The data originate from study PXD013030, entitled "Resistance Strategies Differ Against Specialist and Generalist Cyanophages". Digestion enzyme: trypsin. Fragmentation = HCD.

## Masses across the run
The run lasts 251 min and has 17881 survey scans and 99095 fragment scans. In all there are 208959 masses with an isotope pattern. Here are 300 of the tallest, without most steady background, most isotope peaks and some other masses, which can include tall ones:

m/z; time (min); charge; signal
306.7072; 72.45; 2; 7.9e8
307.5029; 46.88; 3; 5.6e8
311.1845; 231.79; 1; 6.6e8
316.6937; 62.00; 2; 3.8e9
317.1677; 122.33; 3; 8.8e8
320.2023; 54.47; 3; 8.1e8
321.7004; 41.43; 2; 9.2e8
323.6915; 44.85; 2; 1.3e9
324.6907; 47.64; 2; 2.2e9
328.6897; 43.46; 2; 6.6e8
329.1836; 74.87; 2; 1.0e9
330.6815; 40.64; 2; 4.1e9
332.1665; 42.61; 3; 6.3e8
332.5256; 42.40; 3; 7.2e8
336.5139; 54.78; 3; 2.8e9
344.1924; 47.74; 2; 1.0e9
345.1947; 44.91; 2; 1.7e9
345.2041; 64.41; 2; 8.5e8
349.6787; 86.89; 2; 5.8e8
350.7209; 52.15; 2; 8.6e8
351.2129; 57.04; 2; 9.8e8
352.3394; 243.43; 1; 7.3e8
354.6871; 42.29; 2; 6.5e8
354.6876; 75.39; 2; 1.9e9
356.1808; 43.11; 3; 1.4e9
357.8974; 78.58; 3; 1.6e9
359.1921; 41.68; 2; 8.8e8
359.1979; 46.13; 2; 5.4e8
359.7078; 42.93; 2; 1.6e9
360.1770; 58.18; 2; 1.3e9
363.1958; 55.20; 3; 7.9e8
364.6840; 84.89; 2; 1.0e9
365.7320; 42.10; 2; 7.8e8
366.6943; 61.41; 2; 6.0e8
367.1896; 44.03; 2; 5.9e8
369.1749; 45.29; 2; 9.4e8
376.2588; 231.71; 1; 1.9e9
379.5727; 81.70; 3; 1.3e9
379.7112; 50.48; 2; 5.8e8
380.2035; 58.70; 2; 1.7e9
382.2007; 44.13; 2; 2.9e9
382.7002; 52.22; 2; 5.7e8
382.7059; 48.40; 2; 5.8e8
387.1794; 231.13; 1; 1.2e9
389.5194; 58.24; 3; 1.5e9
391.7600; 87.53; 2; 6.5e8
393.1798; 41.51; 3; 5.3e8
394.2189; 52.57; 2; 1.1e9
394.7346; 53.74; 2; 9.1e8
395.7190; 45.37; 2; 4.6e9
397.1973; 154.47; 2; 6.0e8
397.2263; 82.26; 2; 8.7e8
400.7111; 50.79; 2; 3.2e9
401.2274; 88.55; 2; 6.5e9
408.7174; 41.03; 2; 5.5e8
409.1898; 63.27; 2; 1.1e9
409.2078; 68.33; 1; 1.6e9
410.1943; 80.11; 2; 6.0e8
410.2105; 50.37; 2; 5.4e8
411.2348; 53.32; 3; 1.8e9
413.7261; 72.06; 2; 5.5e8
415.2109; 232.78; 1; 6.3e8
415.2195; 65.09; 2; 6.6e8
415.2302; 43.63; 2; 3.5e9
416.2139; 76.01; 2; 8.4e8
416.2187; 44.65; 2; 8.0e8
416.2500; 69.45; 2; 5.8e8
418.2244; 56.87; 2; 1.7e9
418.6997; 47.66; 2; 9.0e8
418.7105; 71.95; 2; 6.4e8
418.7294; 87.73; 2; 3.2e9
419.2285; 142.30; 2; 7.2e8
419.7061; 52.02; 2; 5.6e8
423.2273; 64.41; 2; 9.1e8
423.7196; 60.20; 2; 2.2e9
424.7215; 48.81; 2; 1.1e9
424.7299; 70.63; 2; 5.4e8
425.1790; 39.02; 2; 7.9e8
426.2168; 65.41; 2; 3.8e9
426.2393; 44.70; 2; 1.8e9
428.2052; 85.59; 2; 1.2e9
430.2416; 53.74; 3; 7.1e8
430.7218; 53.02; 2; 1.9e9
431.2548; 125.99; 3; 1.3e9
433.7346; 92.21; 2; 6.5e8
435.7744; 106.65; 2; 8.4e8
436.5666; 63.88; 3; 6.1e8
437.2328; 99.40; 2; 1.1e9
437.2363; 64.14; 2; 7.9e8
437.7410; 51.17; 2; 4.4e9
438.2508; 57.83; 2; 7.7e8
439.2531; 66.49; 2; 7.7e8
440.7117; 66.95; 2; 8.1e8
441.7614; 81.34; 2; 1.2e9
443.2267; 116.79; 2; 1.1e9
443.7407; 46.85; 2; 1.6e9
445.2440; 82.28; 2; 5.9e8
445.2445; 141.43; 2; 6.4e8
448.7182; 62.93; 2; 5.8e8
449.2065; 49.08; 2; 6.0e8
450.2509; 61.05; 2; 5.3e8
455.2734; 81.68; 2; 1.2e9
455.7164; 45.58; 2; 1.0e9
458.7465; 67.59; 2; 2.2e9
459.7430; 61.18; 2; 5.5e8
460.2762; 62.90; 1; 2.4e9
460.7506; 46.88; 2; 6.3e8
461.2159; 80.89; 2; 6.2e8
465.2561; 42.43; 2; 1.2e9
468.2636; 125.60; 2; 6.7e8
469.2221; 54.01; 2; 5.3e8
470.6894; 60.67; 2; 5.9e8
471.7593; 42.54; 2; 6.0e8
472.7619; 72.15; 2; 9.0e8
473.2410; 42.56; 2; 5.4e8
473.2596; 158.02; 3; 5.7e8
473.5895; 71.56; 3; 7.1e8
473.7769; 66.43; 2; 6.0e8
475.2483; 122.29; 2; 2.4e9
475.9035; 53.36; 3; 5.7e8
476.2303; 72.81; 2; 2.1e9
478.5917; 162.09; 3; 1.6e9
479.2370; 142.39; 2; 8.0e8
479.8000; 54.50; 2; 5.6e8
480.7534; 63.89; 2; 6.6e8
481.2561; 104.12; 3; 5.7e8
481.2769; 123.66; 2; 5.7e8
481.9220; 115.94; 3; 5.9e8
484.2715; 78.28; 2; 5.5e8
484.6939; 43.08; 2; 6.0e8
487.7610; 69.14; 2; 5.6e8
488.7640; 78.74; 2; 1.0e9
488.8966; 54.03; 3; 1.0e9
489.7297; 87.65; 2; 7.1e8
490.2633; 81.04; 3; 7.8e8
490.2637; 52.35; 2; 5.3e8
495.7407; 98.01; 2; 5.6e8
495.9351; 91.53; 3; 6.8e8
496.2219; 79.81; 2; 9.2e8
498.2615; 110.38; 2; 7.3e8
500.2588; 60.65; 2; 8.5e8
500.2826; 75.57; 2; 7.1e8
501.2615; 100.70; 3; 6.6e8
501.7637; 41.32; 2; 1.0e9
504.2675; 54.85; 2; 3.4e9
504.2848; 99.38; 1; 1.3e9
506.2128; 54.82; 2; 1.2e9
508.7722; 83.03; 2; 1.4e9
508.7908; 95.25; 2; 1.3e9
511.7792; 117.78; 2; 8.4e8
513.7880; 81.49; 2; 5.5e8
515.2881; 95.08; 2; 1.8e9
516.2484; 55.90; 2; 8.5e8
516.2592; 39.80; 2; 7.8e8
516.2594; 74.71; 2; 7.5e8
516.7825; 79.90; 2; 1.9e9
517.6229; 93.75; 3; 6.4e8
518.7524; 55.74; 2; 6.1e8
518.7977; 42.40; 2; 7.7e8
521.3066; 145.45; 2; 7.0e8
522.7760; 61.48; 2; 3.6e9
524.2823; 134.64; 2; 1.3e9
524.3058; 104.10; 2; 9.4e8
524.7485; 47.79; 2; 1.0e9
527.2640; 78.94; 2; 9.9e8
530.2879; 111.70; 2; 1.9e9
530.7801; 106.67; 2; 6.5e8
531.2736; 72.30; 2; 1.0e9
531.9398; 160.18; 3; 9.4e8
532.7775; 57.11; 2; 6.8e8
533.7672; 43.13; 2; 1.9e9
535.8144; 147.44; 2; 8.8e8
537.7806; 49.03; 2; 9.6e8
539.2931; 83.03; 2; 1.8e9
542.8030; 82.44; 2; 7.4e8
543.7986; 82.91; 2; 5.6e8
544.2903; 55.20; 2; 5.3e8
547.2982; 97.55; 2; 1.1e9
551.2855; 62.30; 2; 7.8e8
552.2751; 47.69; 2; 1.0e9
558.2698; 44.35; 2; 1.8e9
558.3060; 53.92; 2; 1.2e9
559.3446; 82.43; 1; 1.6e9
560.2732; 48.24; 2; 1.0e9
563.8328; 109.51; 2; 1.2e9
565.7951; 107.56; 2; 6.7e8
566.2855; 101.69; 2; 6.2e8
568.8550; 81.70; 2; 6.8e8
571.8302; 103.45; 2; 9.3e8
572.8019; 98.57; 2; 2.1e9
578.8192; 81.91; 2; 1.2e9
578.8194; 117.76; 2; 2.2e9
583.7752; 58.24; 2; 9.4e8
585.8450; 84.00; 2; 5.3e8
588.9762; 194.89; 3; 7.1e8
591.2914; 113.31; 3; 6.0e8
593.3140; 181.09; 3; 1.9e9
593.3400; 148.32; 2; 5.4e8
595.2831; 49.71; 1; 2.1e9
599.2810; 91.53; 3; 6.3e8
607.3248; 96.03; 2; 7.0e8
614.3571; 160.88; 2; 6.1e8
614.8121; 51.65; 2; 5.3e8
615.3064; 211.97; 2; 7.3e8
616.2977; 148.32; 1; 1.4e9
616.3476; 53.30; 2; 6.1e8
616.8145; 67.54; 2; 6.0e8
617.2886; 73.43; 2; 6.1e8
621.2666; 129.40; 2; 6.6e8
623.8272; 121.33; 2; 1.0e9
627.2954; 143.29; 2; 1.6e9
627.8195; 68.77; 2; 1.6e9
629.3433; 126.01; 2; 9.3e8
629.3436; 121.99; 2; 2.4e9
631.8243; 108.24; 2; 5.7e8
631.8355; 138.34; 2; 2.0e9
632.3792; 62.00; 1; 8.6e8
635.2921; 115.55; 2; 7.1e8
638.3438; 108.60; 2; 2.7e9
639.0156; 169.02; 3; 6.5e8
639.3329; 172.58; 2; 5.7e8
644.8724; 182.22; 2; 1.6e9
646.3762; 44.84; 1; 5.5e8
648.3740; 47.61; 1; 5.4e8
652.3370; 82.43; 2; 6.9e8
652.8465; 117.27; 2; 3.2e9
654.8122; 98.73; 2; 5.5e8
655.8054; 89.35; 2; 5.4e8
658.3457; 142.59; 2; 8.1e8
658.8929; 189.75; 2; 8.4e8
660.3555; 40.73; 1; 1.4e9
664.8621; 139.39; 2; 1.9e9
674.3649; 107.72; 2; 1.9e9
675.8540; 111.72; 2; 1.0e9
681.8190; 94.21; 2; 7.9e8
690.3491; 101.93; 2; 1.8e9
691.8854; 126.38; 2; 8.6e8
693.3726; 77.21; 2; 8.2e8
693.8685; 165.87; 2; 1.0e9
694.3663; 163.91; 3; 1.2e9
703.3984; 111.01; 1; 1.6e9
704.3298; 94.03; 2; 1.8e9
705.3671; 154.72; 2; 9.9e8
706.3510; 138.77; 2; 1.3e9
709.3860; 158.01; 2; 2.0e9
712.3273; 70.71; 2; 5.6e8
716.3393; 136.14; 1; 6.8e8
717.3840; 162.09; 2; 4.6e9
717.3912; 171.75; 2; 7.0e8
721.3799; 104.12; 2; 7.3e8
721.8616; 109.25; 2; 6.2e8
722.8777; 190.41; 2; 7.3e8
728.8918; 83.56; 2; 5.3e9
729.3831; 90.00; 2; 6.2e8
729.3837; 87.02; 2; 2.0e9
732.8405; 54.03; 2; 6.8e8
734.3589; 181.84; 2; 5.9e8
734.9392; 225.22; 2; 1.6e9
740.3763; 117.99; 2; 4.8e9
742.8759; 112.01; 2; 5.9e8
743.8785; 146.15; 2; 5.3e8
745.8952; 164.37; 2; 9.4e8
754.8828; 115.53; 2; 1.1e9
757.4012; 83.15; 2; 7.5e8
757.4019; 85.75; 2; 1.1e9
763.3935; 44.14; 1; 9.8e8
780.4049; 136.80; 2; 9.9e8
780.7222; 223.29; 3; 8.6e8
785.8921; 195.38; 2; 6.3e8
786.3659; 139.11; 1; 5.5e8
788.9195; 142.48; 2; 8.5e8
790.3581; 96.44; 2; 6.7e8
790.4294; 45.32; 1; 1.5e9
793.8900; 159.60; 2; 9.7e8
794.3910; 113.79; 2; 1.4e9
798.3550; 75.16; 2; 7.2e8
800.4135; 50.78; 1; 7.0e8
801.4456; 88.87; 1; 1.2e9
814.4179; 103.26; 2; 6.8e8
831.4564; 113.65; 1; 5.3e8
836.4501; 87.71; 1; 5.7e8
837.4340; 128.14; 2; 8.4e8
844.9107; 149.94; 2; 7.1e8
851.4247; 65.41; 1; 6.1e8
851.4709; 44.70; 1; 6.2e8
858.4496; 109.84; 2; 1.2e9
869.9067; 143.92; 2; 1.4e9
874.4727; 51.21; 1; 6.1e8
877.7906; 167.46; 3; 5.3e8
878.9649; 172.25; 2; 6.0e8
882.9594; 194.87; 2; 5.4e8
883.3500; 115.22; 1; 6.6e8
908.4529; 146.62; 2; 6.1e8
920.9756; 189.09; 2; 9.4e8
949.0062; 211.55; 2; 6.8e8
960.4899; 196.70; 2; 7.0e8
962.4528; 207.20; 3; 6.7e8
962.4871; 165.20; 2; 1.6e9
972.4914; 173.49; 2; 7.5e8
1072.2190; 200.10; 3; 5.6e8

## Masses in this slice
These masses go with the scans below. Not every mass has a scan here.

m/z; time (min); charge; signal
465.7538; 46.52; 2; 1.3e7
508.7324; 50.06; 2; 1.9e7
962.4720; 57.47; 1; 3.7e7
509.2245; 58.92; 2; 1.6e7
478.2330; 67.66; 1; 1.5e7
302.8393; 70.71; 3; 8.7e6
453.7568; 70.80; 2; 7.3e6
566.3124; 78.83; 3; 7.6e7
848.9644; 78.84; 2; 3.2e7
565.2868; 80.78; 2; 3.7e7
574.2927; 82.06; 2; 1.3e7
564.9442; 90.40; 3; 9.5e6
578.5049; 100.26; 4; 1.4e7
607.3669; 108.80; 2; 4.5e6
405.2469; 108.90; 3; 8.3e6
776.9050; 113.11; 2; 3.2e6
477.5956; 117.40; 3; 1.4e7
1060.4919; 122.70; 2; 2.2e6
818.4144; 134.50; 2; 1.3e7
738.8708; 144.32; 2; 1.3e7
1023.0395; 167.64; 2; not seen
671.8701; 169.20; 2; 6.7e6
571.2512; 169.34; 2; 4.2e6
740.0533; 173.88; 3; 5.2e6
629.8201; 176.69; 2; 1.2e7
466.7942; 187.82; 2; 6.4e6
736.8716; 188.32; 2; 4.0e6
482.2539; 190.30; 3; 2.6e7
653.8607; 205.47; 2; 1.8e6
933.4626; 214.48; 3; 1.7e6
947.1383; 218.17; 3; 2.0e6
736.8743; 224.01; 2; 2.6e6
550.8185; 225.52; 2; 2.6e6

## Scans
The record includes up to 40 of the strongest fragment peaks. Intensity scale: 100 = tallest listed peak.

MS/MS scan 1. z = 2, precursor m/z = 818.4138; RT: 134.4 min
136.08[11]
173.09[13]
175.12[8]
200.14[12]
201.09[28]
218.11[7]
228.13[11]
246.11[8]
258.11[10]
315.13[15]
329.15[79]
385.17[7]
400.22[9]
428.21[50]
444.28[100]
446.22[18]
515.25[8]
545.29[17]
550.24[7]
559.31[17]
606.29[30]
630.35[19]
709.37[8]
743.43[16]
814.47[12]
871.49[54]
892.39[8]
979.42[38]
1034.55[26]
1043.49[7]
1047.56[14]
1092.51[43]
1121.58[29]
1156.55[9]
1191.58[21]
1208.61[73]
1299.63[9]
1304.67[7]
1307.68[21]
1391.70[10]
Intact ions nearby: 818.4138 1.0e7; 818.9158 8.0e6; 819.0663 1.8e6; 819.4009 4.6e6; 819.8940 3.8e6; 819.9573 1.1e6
ID: unassigned

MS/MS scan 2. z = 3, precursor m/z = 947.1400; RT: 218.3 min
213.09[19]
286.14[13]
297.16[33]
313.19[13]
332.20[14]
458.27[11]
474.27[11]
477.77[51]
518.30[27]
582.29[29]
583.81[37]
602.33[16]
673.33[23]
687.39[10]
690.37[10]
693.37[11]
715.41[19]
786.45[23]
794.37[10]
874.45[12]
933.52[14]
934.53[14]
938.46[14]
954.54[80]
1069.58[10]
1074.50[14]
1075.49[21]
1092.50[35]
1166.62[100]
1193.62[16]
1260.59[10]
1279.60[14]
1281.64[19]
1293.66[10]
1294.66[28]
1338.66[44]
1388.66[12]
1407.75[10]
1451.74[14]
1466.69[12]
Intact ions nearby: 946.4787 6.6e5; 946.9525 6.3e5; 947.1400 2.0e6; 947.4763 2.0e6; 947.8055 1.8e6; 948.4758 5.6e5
ID: FALMNLGDETPAQLGDPDPAALQLADR
Assignment confidence: 0.99
Assigned peaks: 213.09 = int DP | 286.14 = int LGD | 297.16 = int PAQ | 313.19 = int AQL | 332.20 = b3 | 474.27 = y4 | 477.77 = y9(2+) | 582.29 = int PAQLGD | 583.81 = y11(2+) | 602.33 = y5 | 673.33 = b6-NH3 | 690.37 = b6 | 715.41 = y6 | 786.45 = y7 | 874.45 = y17(2+) | 954.54 = y9 | 1069.58 = y10 | 1074.50 = b10-H2O | 1075.49 = b10-NH3 | 1092.50 = b10 | 1166.62 = y11 | 1260.59 = b12 | 1281.64 = y12 | 1338.66 = y13 | 1388.66 = b13 | 1451.74 = y14

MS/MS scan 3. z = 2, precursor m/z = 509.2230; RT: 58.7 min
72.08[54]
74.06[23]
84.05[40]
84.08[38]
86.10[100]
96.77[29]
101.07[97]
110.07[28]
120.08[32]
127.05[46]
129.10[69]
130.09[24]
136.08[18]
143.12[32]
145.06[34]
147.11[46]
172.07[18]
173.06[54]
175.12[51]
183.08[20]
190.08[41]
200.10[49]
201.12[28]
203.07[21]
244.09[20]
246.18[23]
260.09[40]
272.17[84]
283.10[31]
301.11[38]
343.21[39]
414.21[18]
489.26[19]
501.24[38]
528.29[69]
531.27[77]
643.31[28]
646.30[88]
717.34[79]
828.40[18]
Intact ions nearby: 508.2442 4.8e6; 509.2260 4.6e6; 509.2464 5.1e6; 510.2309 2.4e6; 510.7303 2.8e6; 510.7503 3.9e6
ID: N(deam)GQADGMAPR
Assignment confidence: 0.98
Assigned peaks: 84.05 = imm Q-NH3 | 101.07 = imm Q | 145.06 = a2 | 173.06 = b2 | 175.12 = y1 | 244.09 = int ADG | 272.17 = y2 | 283.10 = b3-H2O | 301.11 = b3 | 343.21 = y3 | 531.27 = y5 | 646.30 = y6 | 717.34 = y7

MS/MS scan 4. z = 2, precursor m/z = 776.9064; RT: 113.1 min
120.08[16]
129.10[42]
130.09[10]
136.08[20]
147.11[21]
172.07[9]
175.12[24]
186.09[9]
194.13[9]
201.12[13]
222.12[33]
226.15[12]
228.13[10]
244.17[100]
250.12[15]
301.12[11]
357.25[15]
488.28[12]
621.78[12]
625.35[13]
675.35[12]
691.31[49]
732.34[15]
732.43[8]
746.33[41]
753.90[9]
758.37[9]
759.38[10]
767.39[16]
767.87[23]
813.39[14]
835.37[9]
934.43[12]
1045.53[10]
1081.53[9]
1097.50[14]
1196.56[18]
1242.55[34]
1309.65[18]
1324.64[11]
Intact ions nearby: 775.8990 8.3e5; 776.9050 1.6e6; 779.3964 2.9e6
ID: GNEYGK(cam)EVYVLPK
Assignment confidence: 0.50
Other contenders: GNEYGKE(cam)VYVLPK (0.20)
Assigned peaks, taking the likeliest candidate: 129.10 = y1-H2O | 130.09 = y1-NH3 | 136.08 = imm Y | 147.11 = y1 | 172.07 = b2 | 226.15 = y2-H2O | 244.17 = y2 | 301.12 = b3 | 357.25 = y3 | 835.37 = b7 | 934.43 = b8 | 1097.50 = b9 | 1196.56 = b10 | 1309.65 = b11

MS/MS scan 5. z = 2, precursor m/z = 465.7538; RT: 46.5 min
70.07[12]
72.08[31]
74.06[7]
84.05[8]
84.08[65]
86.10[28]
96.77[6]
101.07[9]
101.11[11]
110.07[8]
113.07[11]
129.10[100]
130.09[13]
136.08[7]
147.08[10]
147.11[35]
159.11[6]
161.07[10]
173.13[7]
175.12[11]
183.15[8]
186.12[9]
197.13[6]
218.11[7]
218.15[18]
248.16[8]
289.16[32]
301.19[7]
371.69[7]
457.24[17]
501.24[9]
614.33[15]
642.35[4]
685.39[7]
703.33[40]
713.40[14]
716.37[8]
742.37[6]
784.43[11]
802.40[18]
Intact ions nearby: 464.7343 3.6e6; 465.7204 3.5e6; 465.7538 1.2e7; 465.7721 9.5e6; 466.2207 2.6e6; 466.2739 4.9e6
ID: KVGELDNR
Assignment confidence: 0.98
Assigned peaks: 72.08 = imm V | 84.05 = imm E-H2O | 84.08 = imm K-NH3 | 86.10 = imm L/I | 101.11 = a1 | 175.12 = y1 | 289.16 = y2 | 457.24 = p-NH3(2+) | 642.35 = b6 | 703.33 = y6 | 802.40 = y7

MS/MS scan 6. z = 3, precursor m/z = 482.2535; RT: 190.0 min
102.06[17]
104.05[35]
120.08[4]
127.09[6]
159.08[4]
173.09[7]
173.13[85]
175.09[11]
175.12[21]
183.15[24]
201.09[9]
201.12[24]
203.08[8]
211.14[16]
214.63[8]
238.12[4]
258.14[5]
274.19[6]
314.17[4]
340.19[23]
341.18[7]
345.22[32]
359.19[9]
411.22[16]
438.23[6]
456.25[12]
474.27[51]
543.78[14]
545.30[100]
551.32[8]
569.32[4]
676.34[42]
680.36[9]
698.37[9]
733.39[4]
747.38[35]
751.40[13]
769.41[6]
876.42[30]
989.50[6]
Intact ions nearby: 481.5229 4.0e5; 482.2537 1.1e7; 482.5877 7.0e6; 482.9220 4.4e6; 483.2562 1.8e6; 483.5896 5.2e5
ID: SLGTPLEAMAEAVR
Assignment confidence: 0.99
Assigned peaks: 102.06 = imm E | 104.05 = imm M | 159.08 = int GT | 173.09 = int EA-CO | 173.13 = a2 | 175.09 = int AM-CO | 175.12 = y1 | 183.15 = int PL-CO | 201.09 = int EA | 201.12 = b2 | 203.08 = int AM | 211.14 = int PL | 258.14 = b3 | 274.19 = y2 | 314.17 = int LEA | 340.19 = int PLE | 341.18 = b4-H2O | 345.22 = y3 | 359.19 = b4 | 411.22 = int PLEA | 438.23 = b5-H2O | 456.25 = b5 | 474.27 = y4 | 543.78 = y10(2+) | 545.30 = y5 | 551.32 = b6-H2O | 569.32 = b6 | 676.34 = y6 | 680.36 = b7-H2O | 698.37 = b7 | 747.38 = y7 | 751.40 = b8-H2O | 769.41 = b8 | 876.42 = y8 | 989.50 = y9

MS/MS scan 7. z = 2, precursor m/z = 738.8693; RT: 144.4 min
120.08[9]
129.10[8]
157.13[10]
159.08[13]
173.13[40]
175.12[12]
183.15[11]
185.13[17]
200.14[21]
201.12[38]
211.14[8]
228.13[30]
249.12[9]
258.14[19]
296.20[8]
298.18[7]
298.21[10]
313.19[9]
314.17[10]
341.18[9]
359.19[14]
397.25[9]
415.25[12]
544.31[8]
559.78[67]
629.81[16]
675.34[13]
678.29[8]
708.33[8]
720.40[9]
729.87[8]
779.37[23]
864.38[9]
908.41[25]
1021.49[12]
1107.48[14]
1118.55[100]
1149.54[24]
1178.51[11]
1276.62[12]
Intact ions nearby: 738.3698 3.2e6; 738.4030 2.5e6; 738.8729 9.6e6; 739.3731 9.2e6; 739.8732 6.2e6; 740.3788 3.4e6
Compared with scan 6, this peptide measures about 31.99 Da heavier. The peaks in common include that scan's b2, b3, b4 and y1. Moved by the same mass, divided by the ion's charge: that scan's y6 to 708.33, y7 to 779.37, y8 to 908.41, y9 to 1021.49, y10(2+) to 559.78.
ID: SLGTPLEAM(diox)AEAVR
Assignment confidence: 0.85
Assigned peaks: 159.08 = int GT | 173.13 = a2 | 175.12 = y1 | 183.15 = int PL-CO | 201.12 = b2 | 211.14 = int PL | 258.14 = b3 | 314.17 = int LEA | 341.18 = b4-H2O | 359.19 = b4 | 559.78 = y10(2+) | 629.81 = y12-H2O(2+) | 708.33 = y6 | 729.87 = p-H2O(2+) | 779.37 = y7 | 908.41 = y8 | 1021.49 = y9 | 1118.55 = y10 | 1276.62 = y12

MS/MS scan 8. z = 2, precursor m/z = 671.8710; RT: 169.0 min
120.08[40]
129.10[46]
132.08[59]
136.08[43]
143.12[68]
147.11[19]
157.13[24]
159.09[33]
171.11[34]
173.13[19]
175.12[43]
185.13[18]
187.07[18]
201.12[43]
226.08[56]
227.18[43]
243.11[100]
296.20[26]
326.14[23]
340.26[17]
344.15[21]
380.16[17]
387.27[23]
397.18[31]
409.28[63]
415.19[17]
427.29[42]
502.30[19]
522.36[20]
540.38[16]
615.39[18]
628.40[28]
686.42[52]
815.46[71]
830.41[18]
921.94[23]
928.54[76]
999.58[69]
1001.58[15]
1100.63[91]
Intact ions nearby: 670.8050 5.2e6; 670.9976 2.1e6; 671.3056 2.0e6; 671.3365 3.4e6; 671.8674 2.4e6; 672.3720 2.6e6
ID: NQTALEALDIVR
Assignment confidence: 0.99
Assigned peaks: 157.13 = int AL-CO | 175.12 = y1 | 185.13 = int AL | 226.08 = b2-NH3 | 243.11 = b2 | 326.14 = b3-H2O | 344.15 = b3 | 387.27 = y3 | 397.18 = b4-H2O | 415.19 = b4 | 502.30 = y4 | 615.39 = y5 | 686.42 = y6 | 815.46 = y7 | 928.54 = y8 | 999.58 = y9 | 1100.63 = y10

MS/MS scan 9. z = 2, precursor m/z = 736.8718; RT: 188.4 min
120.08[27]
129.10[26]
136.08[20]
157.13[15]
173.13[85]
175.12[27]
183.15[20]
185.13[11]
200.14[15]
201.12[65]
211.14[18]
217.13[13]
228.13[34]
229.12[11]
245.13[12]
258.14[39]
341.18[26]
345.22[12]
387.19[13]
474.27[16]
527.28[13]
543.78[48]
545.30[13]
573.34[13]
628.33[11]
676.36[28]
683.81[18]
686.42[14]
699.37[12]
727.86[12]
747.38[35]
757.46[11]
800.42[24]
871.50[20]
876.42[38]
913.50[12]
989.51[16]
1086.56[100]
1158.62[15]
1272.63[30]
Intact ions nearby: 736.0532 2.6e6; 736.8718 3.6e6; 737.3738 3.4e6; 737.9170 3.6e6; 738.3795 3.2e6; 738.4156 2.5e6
Compared with scan 6, the neutral mass is about 27.99 Da heavier. Shared peaks include scan 6's y1, y3, y4, y5, y7, y8, y9 and y10(2+). Shifted by that mass: scan 6's b4 to 387.19.
ID: SLGT(fo)PLEAMAEAVR
Assignment confidence: 0.90
Assigned peaks: 173.13 = a2 | 175.12 = y1 | 183.15 = int PL-CO | 201.12 = b2 | 211.14 = int PL | 258.14 = b3 | 345.22 = y3 | 387.19 = b4 | 474.27 = y4 | 543.78 = y10(2+) | 545.30 = y5 | 747.38 = y7 | 876.42 = y8 | 989.51 = y9 | 1086.56 = y10 | 1272.63 = y12

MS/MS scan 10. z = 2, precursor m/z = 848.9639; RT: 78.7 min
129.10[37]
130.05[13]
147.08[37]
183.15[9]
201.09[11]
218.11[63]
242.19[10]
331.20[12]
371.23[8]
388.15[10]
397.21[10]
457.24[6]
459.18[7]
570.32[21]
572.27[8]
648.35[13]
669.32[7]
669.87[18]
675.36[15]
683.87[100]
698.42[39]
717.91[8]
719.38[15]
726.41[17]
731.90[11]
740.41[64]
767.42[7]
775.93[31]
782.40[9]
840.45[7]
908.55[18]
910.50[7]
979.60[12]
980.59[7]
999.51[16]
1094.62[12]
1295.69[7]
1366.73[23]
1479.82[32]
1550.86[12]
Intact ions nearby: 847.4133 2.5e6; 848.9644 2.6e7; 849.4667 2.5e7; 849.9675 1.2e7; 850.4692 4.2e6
ID: IKEQAKPIADSNAIAQ
Assignment confidence: 0.98
Assigned peaks: 130.05 = y1-NH3 | 147.08 = y1 | 201.09 = y2-NH3 | 218.11 = y2 | 242.19 = b2 | 331.20 = y3 | 371.23 = b3 | 388.15 = int ADSN | 397.21 = int PIAD | 457.24 = int KEQA | 570.32 = b5 | 648.35 = b12(2+) | 675.36 = b13-NH3(2+) | 683.87 = b13(2+) | 698.42 = b6 | 731.90 = b14-NH3(2+) | 740.41 = b14(2+) | 767.42 = b15-NH3(2+) | 775.93 = b15(2+) | 840.45 = p-NH3(2+) | 908.55 = b8 | 979.60 = b9 | 999.51 = y10 | 1094.62 = b10 | 1295.69 = b12 | 1366.73 = b13 | 1479.82 = b14 | 1550.86 = b15

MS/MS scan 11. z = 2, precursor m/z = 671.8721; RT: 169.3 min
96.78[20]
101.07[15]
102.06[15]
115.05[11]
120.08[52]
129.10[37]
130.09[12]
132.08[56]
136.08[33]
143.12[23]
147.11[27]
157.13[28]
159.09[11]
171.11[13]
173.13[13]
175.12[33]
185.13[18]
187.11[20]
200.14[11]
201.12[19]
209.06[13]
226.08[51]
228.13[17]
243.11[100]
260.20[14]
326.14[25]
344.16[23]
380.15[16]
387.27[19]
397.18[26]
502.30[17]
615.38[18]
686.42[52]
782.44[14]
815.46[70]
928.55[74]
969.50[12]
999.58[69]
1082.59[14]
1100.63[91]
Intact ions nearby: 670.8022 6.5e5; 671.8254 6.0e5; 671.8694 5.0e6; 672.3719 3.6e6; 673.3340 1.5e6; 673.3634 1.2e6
Same precursor as scan 8 and at about the same time. Recurring here: that scan's y3, y4, y5, y6, y7, y8, y9 and y10.
ID: NQTALEALDIVR
Assignment confidence: 0.99
Assigned peaks: 101.07 = imm Q | 102.06 = imm E | 157.13 = int AL-CO | 175.12 = y1 | 185.13 = int AL | 226.08 = b2-NH3 | 243.11 = b2 | 326.14 = b3-H2O | 344.16 = b3 | 387.27 = y3 | 397.18 = b4-H2O | 502.30 = y4 | 615.38 = y5 | 686.42 = y6 | 815.46 = y7 | 928.55 = y8 | 999.58 = y9 | 1100.63 = y10

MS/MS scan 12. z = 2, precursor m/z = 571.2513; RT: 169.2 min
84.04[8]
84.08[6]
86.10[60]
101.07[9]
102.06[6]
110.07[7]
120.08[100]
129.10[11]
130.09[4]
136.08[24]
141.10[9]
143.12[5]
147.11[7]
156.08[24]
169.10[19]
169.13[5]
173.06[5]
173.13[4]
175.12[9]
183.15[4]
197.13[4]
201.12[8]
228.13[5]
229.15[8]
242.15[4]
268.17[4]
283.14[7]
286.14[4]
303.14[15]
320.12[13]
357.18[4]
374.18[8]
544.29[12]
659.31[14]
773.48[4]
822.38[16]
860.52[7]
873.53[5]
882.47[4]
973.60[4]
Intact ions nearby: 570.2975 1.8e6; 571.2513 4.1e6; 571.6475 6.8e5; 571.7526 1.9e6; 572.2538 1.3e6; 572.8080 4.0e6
ID: DGFYDGLAFH
Assignment confidence: 0.99
Assigned peaks: 86.10 = imm L/I | 110.07 = imm H | 120.08 = imm F | 136.08 = imm Y | 156.08 = y1 | 173.06 = b2 | 242.15 = int GLA | 286.14 = int DGL | 303.14 = y2 | 320.12 = b3 | 357.18 = int DGLA | 374.18 = y3 | 544.29 = y5 | 659.31 = y6 | 822.38 = y7

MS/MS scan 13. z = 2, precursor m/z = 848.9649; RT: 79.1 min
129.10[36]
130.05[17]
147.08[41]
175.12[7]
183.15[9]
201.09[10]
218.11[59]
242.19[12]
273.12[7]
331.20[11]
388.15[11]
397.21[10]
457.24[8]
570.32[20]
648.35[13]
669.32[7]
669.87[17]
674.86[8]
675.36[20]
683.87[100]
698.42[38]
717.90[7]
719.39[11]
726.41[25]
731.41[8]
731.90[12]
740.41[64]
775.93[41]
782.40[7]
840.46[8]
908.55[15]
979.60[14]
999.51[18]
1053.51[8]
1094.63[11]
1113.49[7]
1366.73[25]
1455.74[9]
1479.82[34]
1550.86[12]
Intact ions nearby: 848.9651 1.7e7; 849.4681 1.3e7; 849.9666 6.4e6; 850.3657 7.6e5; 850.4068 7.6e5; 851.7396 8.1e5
The same precursor as scan 10 and at about the same time. Recurring here: scan 10's b14, b14(2+), b15, b15(2+), y1, y2, y3 and y10.
ID: IKEQAKPIADSNAIAQ
Assignment confidence: 0.98
Assigned peaks: 130.05 = y1-NH3 | 147.08 = y1 | 201.09 = y2-NH3 | 218.11 = y2 | 242.19 = b2 | 273.12 = int SNA | 331.20 = y3 | 388.15 = int ADSN | 397.21 = int PIAD | 457.24 = int KEQA | 570.32 = b5 | 648.35 = b12(2+) | 674.86 = b13-H2O(2+) | 675.36 = b13-NH3(2+) | 683.87 = b13(2+) | 698.42 = b6 | 731.41 = b14-H2O(2+) | 731.90 = b14-NH3(2+) | 740.41 = b14(2+) | 775.93 = b15(2+) | 840.46 = p-NH3(2+) | 908.55 = b8 | 979.60 = b9 | 999.51 = y10 | 1094.63 = b10 | 1366.73 = b13 | 1455.74 = y14 | 1479.82 = b14 | 1550.86 = b15

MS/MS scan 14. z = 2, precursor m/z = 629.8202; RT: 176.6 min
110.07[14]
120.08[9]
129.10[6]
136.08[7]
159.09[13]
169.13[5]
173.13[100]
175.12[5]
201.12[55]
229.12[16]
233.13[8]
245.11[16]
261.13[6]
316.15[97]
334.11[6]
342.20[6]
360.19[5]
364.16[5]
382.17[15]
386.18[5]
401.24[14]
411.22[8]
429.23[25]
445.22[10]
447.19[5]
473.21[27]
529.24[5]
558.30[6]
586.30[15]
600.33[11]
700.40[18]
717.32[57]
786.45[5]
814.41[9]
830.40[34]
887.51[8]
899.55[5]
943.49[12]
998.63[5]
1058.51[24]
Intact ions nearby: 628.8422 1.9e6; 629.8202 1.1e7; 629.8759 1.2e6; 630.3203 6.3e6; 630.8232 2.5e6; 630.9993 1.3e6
ID: SLDLISTFHPE
Assignment confidence: 0.99
Assigned peaks: 110.07 = imm H | 120.08 = imm F | 173.13 = a2 | 201.12 = b2 | 229.12 = int LD | 245.11 = y2 | 316.15 = b3 | 342.20 = int LDL | 364.16 = y3-H2O | 382.17 = y3 | 386.18 = int TFH | 401.24 = a4 | 411.22 = b4-H2O | 429.23 = b4 | 473.21 = int STFH | 529.24 = y4 | 586.30 = y10(2+) | 717.32 = y6 | 830.40 = y7 | 943.49 = y8 | 1058.51 = y9

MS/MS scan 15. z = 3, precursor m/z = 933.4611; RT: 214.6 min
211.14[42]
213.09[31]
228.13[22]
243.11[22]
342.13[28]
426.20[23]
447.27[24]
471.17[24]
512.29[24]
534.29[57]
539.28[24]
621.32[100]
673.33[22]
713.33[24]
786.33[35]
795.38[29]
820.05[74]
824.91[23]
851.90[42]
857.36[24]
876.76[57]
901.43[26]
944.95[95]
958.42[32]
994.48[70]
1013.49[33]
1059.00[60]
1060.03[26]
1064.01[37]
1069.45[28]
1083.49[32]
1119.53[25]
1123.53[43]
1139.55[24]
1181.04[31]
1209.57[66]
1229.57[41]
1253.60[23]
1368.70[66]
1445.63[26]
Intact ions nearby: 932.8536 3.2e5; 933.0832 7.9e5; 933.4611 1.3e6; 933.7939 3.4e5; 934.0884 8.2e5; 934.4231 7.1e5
ID: AVPIYQTSSYVFNDAEH(cam)GANLFGLK
Assignment confidence: 0.20
Other contenders: AVPIYQTSSYVFNDAE(cam)HGANLFGLK (0.05); AVPIYQTSSYVFND(cam)AEHGANLFGLK (0.05)
Assigned peaks, taking the likeliest candidate: 447.27 = y4-NH3 | 795.38 = y14(2+) | 876.76 = y23(3+) | 1013.49 = y18(2+) | 1064.01 = y19(2+) | 1119.53 = y20-NH3(2+) | 1209.57 = y21(2+)

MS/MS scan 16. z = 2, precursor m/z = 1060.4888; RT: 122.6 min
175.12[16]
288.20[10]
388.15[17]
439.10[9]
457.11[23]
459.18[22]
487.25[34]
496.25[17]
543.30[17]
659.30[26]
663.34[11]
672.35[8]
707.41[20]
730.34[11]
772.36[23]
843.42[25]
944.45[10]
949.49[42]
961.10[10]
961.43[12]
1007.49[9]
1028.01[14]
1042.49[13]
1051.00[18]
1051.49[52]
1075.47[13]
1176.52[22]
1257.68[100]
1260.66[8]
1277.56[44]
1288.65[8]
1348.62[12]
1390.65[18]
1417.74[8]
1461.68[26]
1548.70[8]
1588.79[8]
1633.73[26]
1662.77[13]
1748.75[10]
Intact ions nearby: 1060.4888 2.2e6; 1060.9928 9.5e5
ID: KATADGDALTTSTDFEGTYR
Assignment confidence: 0.99
Assigned peaks: 175.12 = y1 | 487.25 = b5 | 496.25 = y4 | 659.30 = b7 | 730.34 = b8 | 772.36 = y6 | 843.42 = b9 | 1051.49 = p-H2O(2+) | 1075.47 = y9 | 1176.52 = y10 | 1277.56 = y11 | 1348.62 = b14 | 1390.65 = y12 | 1461.68 = y13 | 1633.73 = y15 | 1748.75 = y16

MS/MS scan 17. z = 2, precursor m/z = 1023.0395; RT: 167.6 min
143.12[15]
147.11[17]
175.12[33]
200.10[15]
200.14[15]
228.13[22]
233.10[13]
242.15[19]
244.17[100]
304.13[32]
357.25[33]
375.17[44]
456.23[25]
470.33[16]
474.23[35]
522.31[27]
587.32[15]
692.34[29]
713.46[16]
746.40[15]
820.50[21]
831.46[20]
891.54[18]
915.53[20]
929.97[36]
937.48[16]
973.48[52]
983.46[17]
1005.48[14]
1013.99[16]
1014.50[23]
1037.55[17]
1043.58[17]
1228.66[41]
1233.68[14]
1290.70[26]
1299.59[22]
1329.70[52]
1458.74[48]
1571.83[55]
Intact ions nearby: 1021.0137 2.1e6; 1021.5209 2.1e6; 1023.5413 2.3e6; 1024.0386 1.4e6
ID: TMAAVLETGQQSDGSVLLPK
Assignment confidence: 0.90
Assigned peaks: 147.11 = y1 | 233.10 = b2 | 242.15 = int AAV | 244.17 = y2 | 304.13 = b3 | 357.25 = y3 | 375.17 = b4 | 456.23 = b5-H2O | 470.33 = y4 | 474.23 = b5 | 587.32 = b6 | 713.46 = y7 | 1043.58 = y10 | 1228.66 = y12 | 1329.70 = y13 | 1458.74 = y14 | 1571.83 = y15

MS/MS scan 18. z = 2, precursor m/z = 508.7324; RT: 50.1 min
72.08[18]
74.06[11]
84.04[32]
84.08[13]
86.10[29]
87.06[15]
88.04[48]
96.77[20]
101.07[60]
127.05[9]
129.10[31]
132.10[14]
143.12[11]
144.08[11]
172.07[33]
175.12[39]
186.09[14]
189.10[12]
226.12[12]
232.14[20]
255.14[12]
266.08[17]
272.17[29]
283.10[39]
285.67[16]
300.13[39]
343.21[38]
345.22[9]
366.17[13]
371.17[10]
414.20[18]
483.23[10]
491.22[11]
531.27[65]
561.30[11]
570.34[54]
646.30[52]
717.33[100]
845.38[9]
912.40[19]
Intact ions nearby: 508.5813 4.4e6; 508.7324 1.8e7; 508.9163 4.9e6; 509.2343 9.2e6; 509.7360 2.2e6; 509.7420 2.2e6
Compared with scan 3, this peptide measures about 0.98 Da lighter. Recurring here: scan 3's y1, y2, y3, y5, y6 and y7. Shifted by that mass: scan 3's b2 to 172.07, b3 to 300.13.
ID: NGQADGMAPR
Assignment confidence: 0.99
Assigned peaks: 84.04 = imm Q-NH3 | 87.06 = a1 | 88.04 = imm D | 101.07 = imm Q | 144.08 = a2 | 172.07 = b2 | 175.12 = y1 | 186.09 = int GQ | 255.14 = y2-NH3 | 272.17 = y2 | 283.10 = b3-NH3 | 300.13 = b3 | 343.21 = y3 | 371.17 = b4 | 414.20 = y8-H2O(2+) | 531.27 = y5 | 646.30 = y6 | 717.33 = y7 | 845.38 = y8

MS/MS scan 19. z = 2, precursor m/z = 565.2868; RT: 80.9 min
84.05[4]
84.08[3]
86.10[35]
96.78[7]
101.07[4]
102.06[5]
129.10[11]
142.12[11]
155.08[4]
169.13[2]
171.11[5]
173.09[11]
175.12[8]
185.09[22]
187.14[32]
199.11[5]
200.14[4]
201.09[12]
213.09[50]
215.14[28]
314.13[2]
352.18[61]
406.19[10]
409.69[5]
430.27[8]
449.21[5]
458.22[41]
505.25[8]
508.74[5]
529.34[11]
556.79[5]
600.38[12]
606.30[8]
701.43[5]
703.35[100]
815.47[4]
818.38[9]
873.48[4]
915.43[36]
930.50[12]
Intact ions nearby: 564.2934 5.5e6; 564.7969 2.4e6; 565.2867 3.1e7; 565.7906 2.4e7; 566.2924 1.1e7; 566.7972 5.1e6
ID: ITPDPTVAC(cam)R
Assignment confidence: 0.99
Assigned peaks: 86.10 = imm L/I | 171.11 = int VA | 175.12 = y1 | 185.09 = int PD-CO | 187.14 = a2 | 199.11 = int TP | 213.09 = int PD | 215.14 = b2 | 314.13 = int TPD | 352.18 = y6(2+) | 406.19 = y3 | 409.69 = y7(2+) | 449.21 = y8-H2O(2+) | 458.22 = y8(2+) | 505.25 = y4 | 508.74 = y9(2+) | 606.30 = y5 | 703.35 = y6 | 818.38 = y7 | 915.43 = y8

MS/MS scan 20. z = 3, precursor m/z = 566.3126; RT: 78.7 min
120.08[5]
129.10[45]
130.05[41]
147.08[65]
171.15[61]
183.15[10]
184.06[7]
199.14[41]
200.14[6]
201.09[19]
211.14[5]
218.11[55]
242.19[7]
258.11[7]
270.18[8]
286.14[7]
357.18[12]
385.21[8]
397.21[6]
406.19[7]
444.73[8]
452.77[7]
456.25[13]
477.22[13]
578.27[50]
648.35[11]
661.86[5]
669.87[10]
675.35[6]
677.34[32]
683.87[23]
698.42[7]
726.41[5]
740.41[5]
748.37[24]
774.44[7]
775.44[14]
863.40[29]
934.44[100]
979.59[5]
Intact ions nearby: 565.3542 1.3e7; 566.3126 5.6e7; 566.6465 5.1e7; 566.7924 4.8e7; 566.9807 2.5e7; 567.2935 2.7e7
The same neutral mass as scan 13, at another charge and at about the same time. The peaks in common include that scan's b2, b6, b9, b12(2+), b13(2+), b14(2+), y1 and y2.
ID: IKEQAKPIADSNAIAQ
Assignment confidence: 0.90
Assigned peaks: 130.05 = y1-NH3 | 147.08 = y1 | 201.09 = y2-NH3 | 218.11 = y2 | 242.19 = b2 | 385.21 = y4-NH3 | 397.21 = int PIAD | 648.35 = b12(2+) | 675.35 = b13-NH3(2+) | 683.87 = b13(2+) | 698.42 = b6 | 740.41 = b14(2+) | 979.59 = b9

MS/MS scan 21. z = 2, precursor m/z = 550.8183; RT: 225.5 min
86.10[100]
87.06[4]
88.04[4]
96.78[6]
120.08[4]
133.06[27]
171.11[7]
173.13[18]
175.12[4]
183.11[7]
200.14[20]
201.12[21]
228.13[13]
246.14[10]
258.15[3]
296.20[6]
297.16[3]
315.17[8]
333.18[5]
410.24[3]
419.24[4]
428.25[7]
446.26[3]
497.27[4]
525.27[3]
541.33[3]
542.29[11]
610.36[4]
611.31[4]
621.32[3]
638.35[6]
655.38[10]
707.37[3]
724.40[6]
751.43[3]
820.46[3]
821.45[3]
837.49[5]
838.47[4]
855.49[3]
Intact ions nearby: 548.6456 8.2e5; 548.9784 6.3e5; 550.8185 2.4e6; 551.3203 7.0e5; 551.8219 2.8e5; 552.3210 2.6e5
ID: NLSNLLLSLGG
Assignment confidence: 0.98
Assigned peaks: 86.10 = imm L/I | 87.06 = a1 | 133.06 = y2 | 171.11 = int LG | 173.13 = int LS-CO | 183.11 = int LS-H2O | 200.14 = a2 | 201.12 = int LS | 228.13 = b2 | 246.14 = y3 | 258.15 = int SLG | 297.16 = b3-H2O | 315.17 = b3 | 333.18 = y4 | 428.25 = y5-H2O | 446.26 = y5 | 525.27 = b5-NH3 | 541.33 = y6-H2O | 542.29 = b5 | 638.35 = b6-NH3 | 655.38 = b6 | 751.43 = b7-NH3 | 837.49 = b8-H2O | 855.49 = b8

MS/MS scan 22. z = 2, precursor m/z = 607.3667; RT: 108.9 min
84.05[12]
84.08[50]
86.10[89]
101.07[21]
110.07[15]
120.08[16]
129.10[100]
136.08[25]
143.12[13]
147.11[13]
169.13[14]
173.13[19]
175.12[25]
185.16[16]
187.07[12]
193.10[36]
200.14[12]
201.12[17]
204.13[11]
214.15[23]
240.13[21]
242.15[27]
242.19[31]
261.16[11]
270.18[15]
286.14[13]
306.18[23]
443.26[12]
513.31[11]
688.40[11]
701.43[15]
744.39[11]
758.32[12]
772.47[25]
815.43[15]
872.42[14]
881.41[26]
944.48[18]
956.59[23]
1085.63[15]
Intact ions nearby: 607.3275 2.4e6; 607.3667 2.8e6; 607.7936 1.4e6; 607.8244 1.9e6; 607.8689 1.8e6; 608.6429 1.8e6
ID: KEALATLVVNR
Assignment confidence: 0.99
Assigned peaks: 84.05 = imm E-H2O | 84.08 = imm K-NH3 | 86.10 = imm L/I | 175.12 = y1 | 240.13 = b2-H2O | 701.43 = y6 | 772.47 = y7 | 956.59 = y9 | 1085.63 = y10

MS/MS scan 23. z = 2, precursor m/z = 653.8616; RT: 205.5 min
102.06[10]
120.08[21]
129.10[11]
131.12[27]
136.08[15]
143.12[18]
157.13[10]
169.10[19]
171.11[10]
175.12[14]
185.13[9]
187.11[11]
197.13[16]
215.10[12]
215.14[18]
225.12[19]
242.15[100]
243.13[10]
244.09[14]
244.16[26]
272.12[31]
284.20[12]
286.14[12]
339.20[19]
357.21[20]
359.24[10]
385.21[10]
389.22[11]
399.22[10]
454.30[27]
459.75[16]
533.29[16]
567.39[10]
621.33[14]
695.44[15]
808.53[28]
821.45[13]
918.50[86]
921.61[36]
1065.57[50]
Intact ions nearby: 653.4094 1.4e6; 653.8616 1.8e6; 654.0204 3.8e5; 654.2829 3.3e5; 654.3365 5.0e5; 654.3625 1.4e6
ID: LQFPTVFDAIR
Assignment confidence: 0.99
Assigned peaks: 120.08 = imm F | 157.13 = int AI-CO | 175.12 = y1 | 185.13 = int AI | 225.12 = b2-NH3 | 242.15 = b2 | 359.24 = y3 | 389.22 = b3 | 459.75 = y8(2+) | 533.29 = y9(2+) | 621.33 = y5 | 821.45 = y7 | 918.50 = y8 | 1065.57 = y9

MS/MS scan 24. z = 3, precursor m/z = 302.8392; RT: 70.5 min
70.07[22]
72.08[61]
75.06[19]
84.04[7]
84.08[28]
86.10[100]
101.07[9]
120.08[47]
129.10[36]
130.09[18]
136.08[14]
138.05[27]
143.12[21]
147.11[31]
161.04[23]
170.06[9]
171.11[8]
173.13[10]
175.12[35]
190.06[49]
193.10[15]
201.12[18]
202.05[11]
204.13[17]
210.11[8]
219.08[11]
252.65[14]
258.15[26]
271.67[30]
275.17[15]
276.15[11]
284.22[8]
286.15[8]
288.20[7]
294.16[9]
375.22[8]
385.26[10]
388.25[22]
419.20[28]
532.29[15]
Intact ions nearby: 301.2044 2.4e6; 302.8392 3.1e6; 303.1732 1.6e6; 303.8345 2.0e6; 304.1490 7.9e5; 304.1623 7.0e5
ID: FRDLVEK
Assignment confidence: 0.95
Assigned peaks: 72.08 = imm V | 84.04 = imm E-H2O | 84.08 = imm K-NH3 | 86.10 = imm L/I | 120.08 = imm F | 129.10 = y1-H2O | 130.09 = y1-NH3 | 147.11 = y1 | 210.11 = b3(2+) | 258.15 = y2-H2O | 276.15 = y2 | 375.22 = y3 | 419.20 = b3 | 532.29 = b4

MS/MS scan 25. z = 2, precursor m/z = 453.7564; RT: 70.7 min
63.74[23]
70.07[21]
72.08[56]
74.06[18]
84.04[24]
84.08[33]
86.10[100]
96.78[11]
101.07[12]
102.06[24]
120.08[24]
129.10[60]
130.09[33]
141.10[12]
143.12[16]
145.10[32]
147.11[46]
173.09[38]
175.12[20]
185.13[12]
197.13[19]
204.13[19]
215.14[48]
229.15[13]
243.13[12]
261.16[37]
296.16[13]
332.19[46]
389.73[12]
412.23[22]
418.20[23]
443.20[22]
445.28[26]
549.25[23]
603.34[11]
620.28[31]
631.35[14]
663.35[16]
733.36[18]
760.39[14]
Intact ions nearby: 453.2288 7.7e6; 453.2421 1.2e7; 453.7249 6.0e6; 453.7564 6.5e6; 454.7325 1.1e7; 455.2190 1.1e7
ID: FRDLVEK
Assignment confidence: 0.85
Assigned peaks: 72.08 = imm V | 84.04 = imm E-H2O | 84.08 = imm K-NH3 | 86.10 = imm L/I | 102.06 = imm E | 120.08 = imm F | 129.10 = y1-H2O | 130.09 = y1-NH3 | 147.11 = y1 | 603.34 = y5 | 631.35 = b5 | 760.39 = b6

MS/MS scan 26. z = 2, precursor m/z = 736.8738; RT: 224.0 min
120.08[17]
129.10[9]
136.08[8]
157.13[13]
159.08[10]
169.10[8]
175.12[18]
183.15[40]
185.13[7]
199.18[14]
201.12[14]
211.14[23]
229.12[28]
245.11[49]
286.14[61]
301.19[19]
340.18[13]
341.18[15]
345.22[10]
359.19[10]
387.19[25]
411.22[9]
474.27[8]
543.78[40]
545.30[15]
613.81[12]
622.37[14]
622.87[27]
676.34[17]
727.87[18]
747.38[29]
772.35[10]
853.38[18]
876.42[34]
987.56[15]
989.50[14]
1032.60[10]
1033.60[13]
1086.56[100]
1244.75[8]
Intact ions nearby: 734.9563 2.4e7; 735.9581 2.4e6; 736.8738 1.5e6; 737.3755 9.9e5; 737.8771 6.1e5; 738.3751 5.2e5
The same precursor as scan 9, but 36 min later. A modification may sit on another residue here, which would move the fragments between the two sites. Recurring here: scan 9's y3, y4, y5, y7, y8, y9, y10 and y10(2+).
ID: S(fo)LGTPLEAMAEAVR
Assignment confidence: 0.70
Other contenders: (fo)-SLGTPLEAMAEAVR (0.20)
Assigned peaks, taking the likeliest candidate: 159.08 = int GT | 175.12 = y1 | 183.15 = int PL-CO | 201.12 = a2 | 211.14 = int PL | 229.12 = b2 | 286.14 = b3 | 340.18 = int PLE | 345.22 = y3 | 359.19 = a4 | 387.19 = b4 | 411.22 = int PLEA | 474.27 = y4 | 543.78 = y10(2+) | 545.30 = y5 | 613.81 = y12-H2O(2+) | 676.34 = y6 | 727.87 = p-H2O(2+) | 747.38 = y7 | 876.42 = y8 | 989.50 = y9 | 1086.56 = y10

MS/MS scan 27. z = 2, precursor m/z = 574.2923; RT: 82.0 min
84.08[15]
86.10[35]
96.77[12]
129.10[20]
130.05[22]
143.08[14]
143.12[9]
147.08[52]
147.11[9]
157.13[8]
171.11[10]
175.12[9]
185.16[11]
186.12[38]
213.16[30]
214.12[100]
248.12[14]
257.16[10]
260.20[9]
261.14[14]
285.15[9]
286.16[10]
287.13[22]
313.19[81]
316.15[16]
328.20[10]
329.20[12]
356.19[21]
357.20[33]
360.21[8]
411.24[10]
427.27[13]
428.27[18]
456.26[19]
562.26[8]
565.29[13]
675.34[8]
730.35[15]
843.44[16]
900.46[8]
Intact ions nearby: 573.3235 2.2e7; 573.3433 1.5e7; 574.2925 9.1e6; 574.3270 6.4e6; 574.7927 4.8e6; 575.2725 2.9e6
ID: KEQC(cam)LALGTQ
Assignment confidence: 0.85
Assigned peaks: 84.08 = imm K-NH3 | 86.10 = imm L/I | 130.05 = y1-NH3 | 147.08 = y1 | 248.12 = y2 | 287.13 = y3-H2O | 730.35 = b6 | 843.44 = b7 | 900.46 = b8

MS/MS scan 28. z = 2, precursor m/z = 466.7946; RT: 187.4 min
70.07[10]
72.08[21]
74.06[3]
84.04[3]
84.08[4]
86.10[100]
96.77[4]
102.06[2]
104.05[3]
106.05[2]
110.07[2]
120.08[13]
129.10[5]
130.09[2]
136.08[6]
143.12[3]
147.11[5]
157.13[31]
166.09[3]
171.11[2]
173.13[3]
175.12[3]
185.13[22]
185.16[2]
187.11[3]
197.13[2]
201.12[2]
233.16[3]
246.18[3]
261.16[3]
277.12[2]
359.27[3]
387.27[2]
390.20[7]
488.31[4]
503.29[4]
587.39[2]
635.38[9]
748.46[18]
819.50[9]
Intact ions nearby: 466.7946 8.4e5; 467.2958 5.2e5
ID: LALFELVK
Assignment confidence: 0.99
Assigned peaks: 72.08 = imm V | 84.04 = imm E-H2O | 84.08 = imm K-NH3 | 86.10 = imm L/I | 102.06 = imm E | 120.08 = imm F | 129.10 = y1-H2O | 130.09 = y1-NH3 | 147.11 = y1 | 157.13 = a2 | 185.13 = b2 | 233.16 = int LF-CO | 246.18 = y2 | 261.16 = int LF | 277.12 = int FE | 359.27 = y3 | 390.20 = int LFE | 488.31 = y4 | 503.29 = int LFEL | 635.38 = y5 | 748.46 = y6 | 819.50 = y7

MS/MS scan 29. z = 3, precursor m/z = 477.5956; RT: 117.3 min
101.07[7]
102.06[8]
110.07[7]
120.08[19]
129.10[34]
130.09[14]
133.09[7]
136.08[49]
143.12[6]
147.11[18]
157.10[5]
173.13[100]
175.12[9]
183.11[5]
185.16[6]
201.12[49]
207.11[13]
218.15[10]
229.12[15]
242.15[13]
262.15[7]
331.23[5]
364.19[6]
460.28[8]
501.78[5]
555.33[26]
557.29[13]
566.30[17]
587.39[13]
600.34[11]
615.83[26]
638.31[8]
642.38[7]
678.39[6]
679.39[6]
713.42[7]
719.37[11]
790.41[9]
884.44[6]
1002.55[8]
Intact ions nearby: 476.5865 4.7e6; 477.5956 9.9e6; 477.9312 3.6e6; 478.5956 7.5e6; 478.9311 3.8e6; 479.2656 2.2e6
ID: SLVEEDK(cam)LELAK
Assignment confidence: 0.40
Other contenders: SLVEE(cam)DKLELAK (0.15); SLVEED(cam)KLELAK (0.15)
Assigned peaks, taking the likeliest candidate: 102.06 = imm E | 129.10 = y1-H2O | 130.09 = y1-NH3 | 147.11 = y1 | 173.13 = a2 | 183.11 = b2-H2O | 201.12 = b2 | 218.15 = y2 | 229.12 = int VE | 331.23 = y3 | 501.78 = y8(2+) | 557.29 = y9-H2O(2+) | 566.30 = y9(2+) | 615.83 = y10(2+) | 1002.55 = y8

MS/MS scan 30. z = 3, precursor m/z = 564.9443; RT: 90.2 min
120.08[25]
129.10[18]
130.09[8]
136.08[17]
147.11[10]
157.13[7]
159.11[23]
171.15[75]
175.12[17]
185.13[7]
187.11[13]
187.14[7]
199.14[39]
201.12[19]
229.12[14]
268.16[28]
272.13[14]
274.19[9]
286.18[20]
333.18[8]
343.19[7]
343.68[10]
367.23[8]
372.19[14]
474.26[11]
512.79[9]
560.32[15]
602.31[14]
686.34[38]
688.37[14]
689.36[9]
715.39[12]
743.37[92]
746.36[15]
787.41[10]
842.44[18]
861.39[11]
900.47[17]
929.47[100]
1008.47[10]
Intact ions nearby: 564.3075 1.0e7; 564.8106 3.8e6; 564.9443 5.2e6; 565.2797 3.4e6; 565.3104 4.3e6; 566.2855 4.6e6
ID: RN(deam)GKVEFDGNLEGEK
Assignment confidence: 0.90
Assigned peaks: 120.08 = imm F | 129.10 = y1-H2O | 130.09 = y1-NH3 | 147.11 = y1 | 272.13 = b2 | 333.18 = y3 | 343.19 = b6(2+) | 689.36 = y6 | 746.36 = y7 | 861.39 = y8 | 1008.47 = y9

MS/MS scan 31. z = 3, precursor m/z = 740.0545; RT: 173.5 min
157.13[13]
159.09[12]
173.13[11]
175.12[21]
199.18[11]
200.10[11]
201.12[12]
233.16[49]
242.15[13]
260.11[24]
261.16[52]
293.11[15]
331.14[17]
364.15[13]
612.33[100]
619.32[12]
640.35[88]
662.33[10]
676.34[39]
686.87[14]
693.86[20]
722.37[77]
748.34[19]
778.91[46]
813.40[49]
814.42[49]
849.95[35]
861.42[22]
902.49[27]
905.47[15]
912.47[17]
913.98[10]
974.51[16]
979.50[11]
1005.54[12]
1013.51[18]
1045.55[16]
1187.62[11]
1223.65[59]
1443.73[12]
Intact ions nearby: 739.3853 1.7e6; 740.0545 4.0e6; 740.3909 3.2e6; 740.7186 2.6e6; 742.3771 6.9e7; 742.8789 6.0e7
ID: FLMQAAIGYPLTVHGTGGQTR
Assignment confidence: 0.99
Assigned peaks: 173.13 = int TV-CO | 175.12 = y1 | 200.10 = int QA | 201.12 = int TV | 233.16 = a2 | 242.15 = int AIG | 260.11 = int MQ | 261.16 = b2 | 331.14 = int MQA | 612.33 = y12(2+) | 619.32 = y6 | 662.33 = b6 | 676.34 = y7 | 693.86 = y13(2+) | 722.37 = y14(2+) | 778.91 = y15(2+) | 813.40 = y8 | 849.95 = y17(2+) | 905.47 = y18-NH3(2+) | 912.47 = y9 | 913.98 = y18(2+) | 979.50 = y19(2+) | 1013.51 = y10 | 1187.62 = b11-H2O | 1223.65 = y12 | 1443.73 = y14

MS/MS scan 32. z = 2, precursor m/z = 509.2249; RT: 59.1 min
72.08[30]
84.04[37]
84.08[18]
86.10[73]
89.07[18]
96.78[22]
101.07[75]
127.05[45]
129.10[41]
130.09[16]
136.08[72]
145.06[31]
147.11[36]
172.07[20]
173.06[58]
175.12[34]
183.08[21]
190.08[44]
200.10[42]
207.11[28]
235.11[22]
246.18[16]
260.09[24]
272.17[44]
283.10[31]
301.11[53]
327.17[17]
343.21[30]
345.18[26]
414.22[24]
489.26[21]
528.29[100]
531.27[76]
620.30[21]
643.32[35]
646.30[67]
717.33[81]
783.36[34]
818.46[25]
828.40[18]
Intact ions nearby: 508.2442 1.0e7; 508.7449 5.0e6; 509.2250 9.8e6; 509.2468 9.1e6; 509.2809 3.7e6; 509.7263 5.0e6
Same precursor as scan 3 and at about the same time. Recurring here: scan 3's b2, b3, y1, y2, y3, y5, y6 and y7.
ID: N(deam)GQADGMAPR
Assignment confidence: 0.95
Assigned peaks: 84.04 = imm Q-NH3 | 101.07 = imm Q | 145.06 = a2 | 173.06 = b2 | 175.12 = y1 | 272.17 = y2 | 283.10 = b3-H2O | 301.11 = b3 | 343.21 = y3 | 531.27 = y5 | 646.30 = y6 | 717.33 = y7

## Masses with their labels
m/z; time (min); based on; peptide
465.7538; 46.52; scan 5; KVGELDNR
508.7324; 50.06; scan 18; NGQADGMAPR
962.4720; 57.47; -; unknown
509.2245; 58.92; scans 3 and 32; N(deam)GQADGMAPR
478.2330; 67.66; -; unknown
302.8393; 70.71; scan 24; FRDLVEK
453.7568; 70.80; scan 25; FRDLVEK
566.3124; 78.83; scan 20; IKEQAKPIADSNAIAQ
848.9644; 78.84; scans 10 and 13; IKEQAKPIADSNAIAQ
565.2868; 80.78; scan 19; ITPDPTVAC(cam)R
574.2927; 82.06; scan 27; KEQC(cam)LALGTQ
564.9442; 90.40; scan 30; RN(deam)GKVEFDGNLEGEK
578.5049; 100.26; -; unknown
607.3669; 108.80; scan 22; KEALATLVVNR
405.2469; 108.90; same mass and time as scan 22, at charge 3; KEALATLVVNR
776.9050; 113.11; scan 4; GNEYGK(cam)EVYVLPK (uncertain)
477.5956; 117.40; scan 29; SLVEEDK(cam)LELAK (only a guess)
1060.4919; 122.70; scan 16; KATADGDALTTSTDFEGTYR
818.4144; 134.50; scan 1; unknown
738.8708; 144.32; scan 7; SLGTPLEAM(diox)AEAVR
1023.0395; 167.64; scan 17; TMAAVLETGQQSDGSVLLPK
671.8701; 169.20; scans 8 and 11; NQTALEALDIVR
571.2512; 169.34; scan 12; DGFYDGLAFH
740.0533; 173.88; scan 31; FLMQAAIGYPLTVHGTGGQTR
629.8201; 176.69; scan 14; SLDLISTFHPE
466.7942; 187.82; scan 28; LALFELVK
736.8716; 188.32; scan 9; SLGT(fo)PLEAMAEAVR
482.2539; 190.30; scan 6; SLGTPLEAMAEAVR
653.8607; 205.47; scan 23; LQFPTVFDAIR
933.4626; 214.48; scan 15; AVPIYQTSSYVFNDAEH(cam)GANLFGLK (only a guess)
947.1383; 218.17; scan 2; FALMNLGDETPAQLGDPDPAALQLADR
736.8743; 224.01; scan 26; S(fo)LGTPLEAMAEAVR (site uncertain)
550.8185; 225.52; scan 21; NLSNLLLSLGG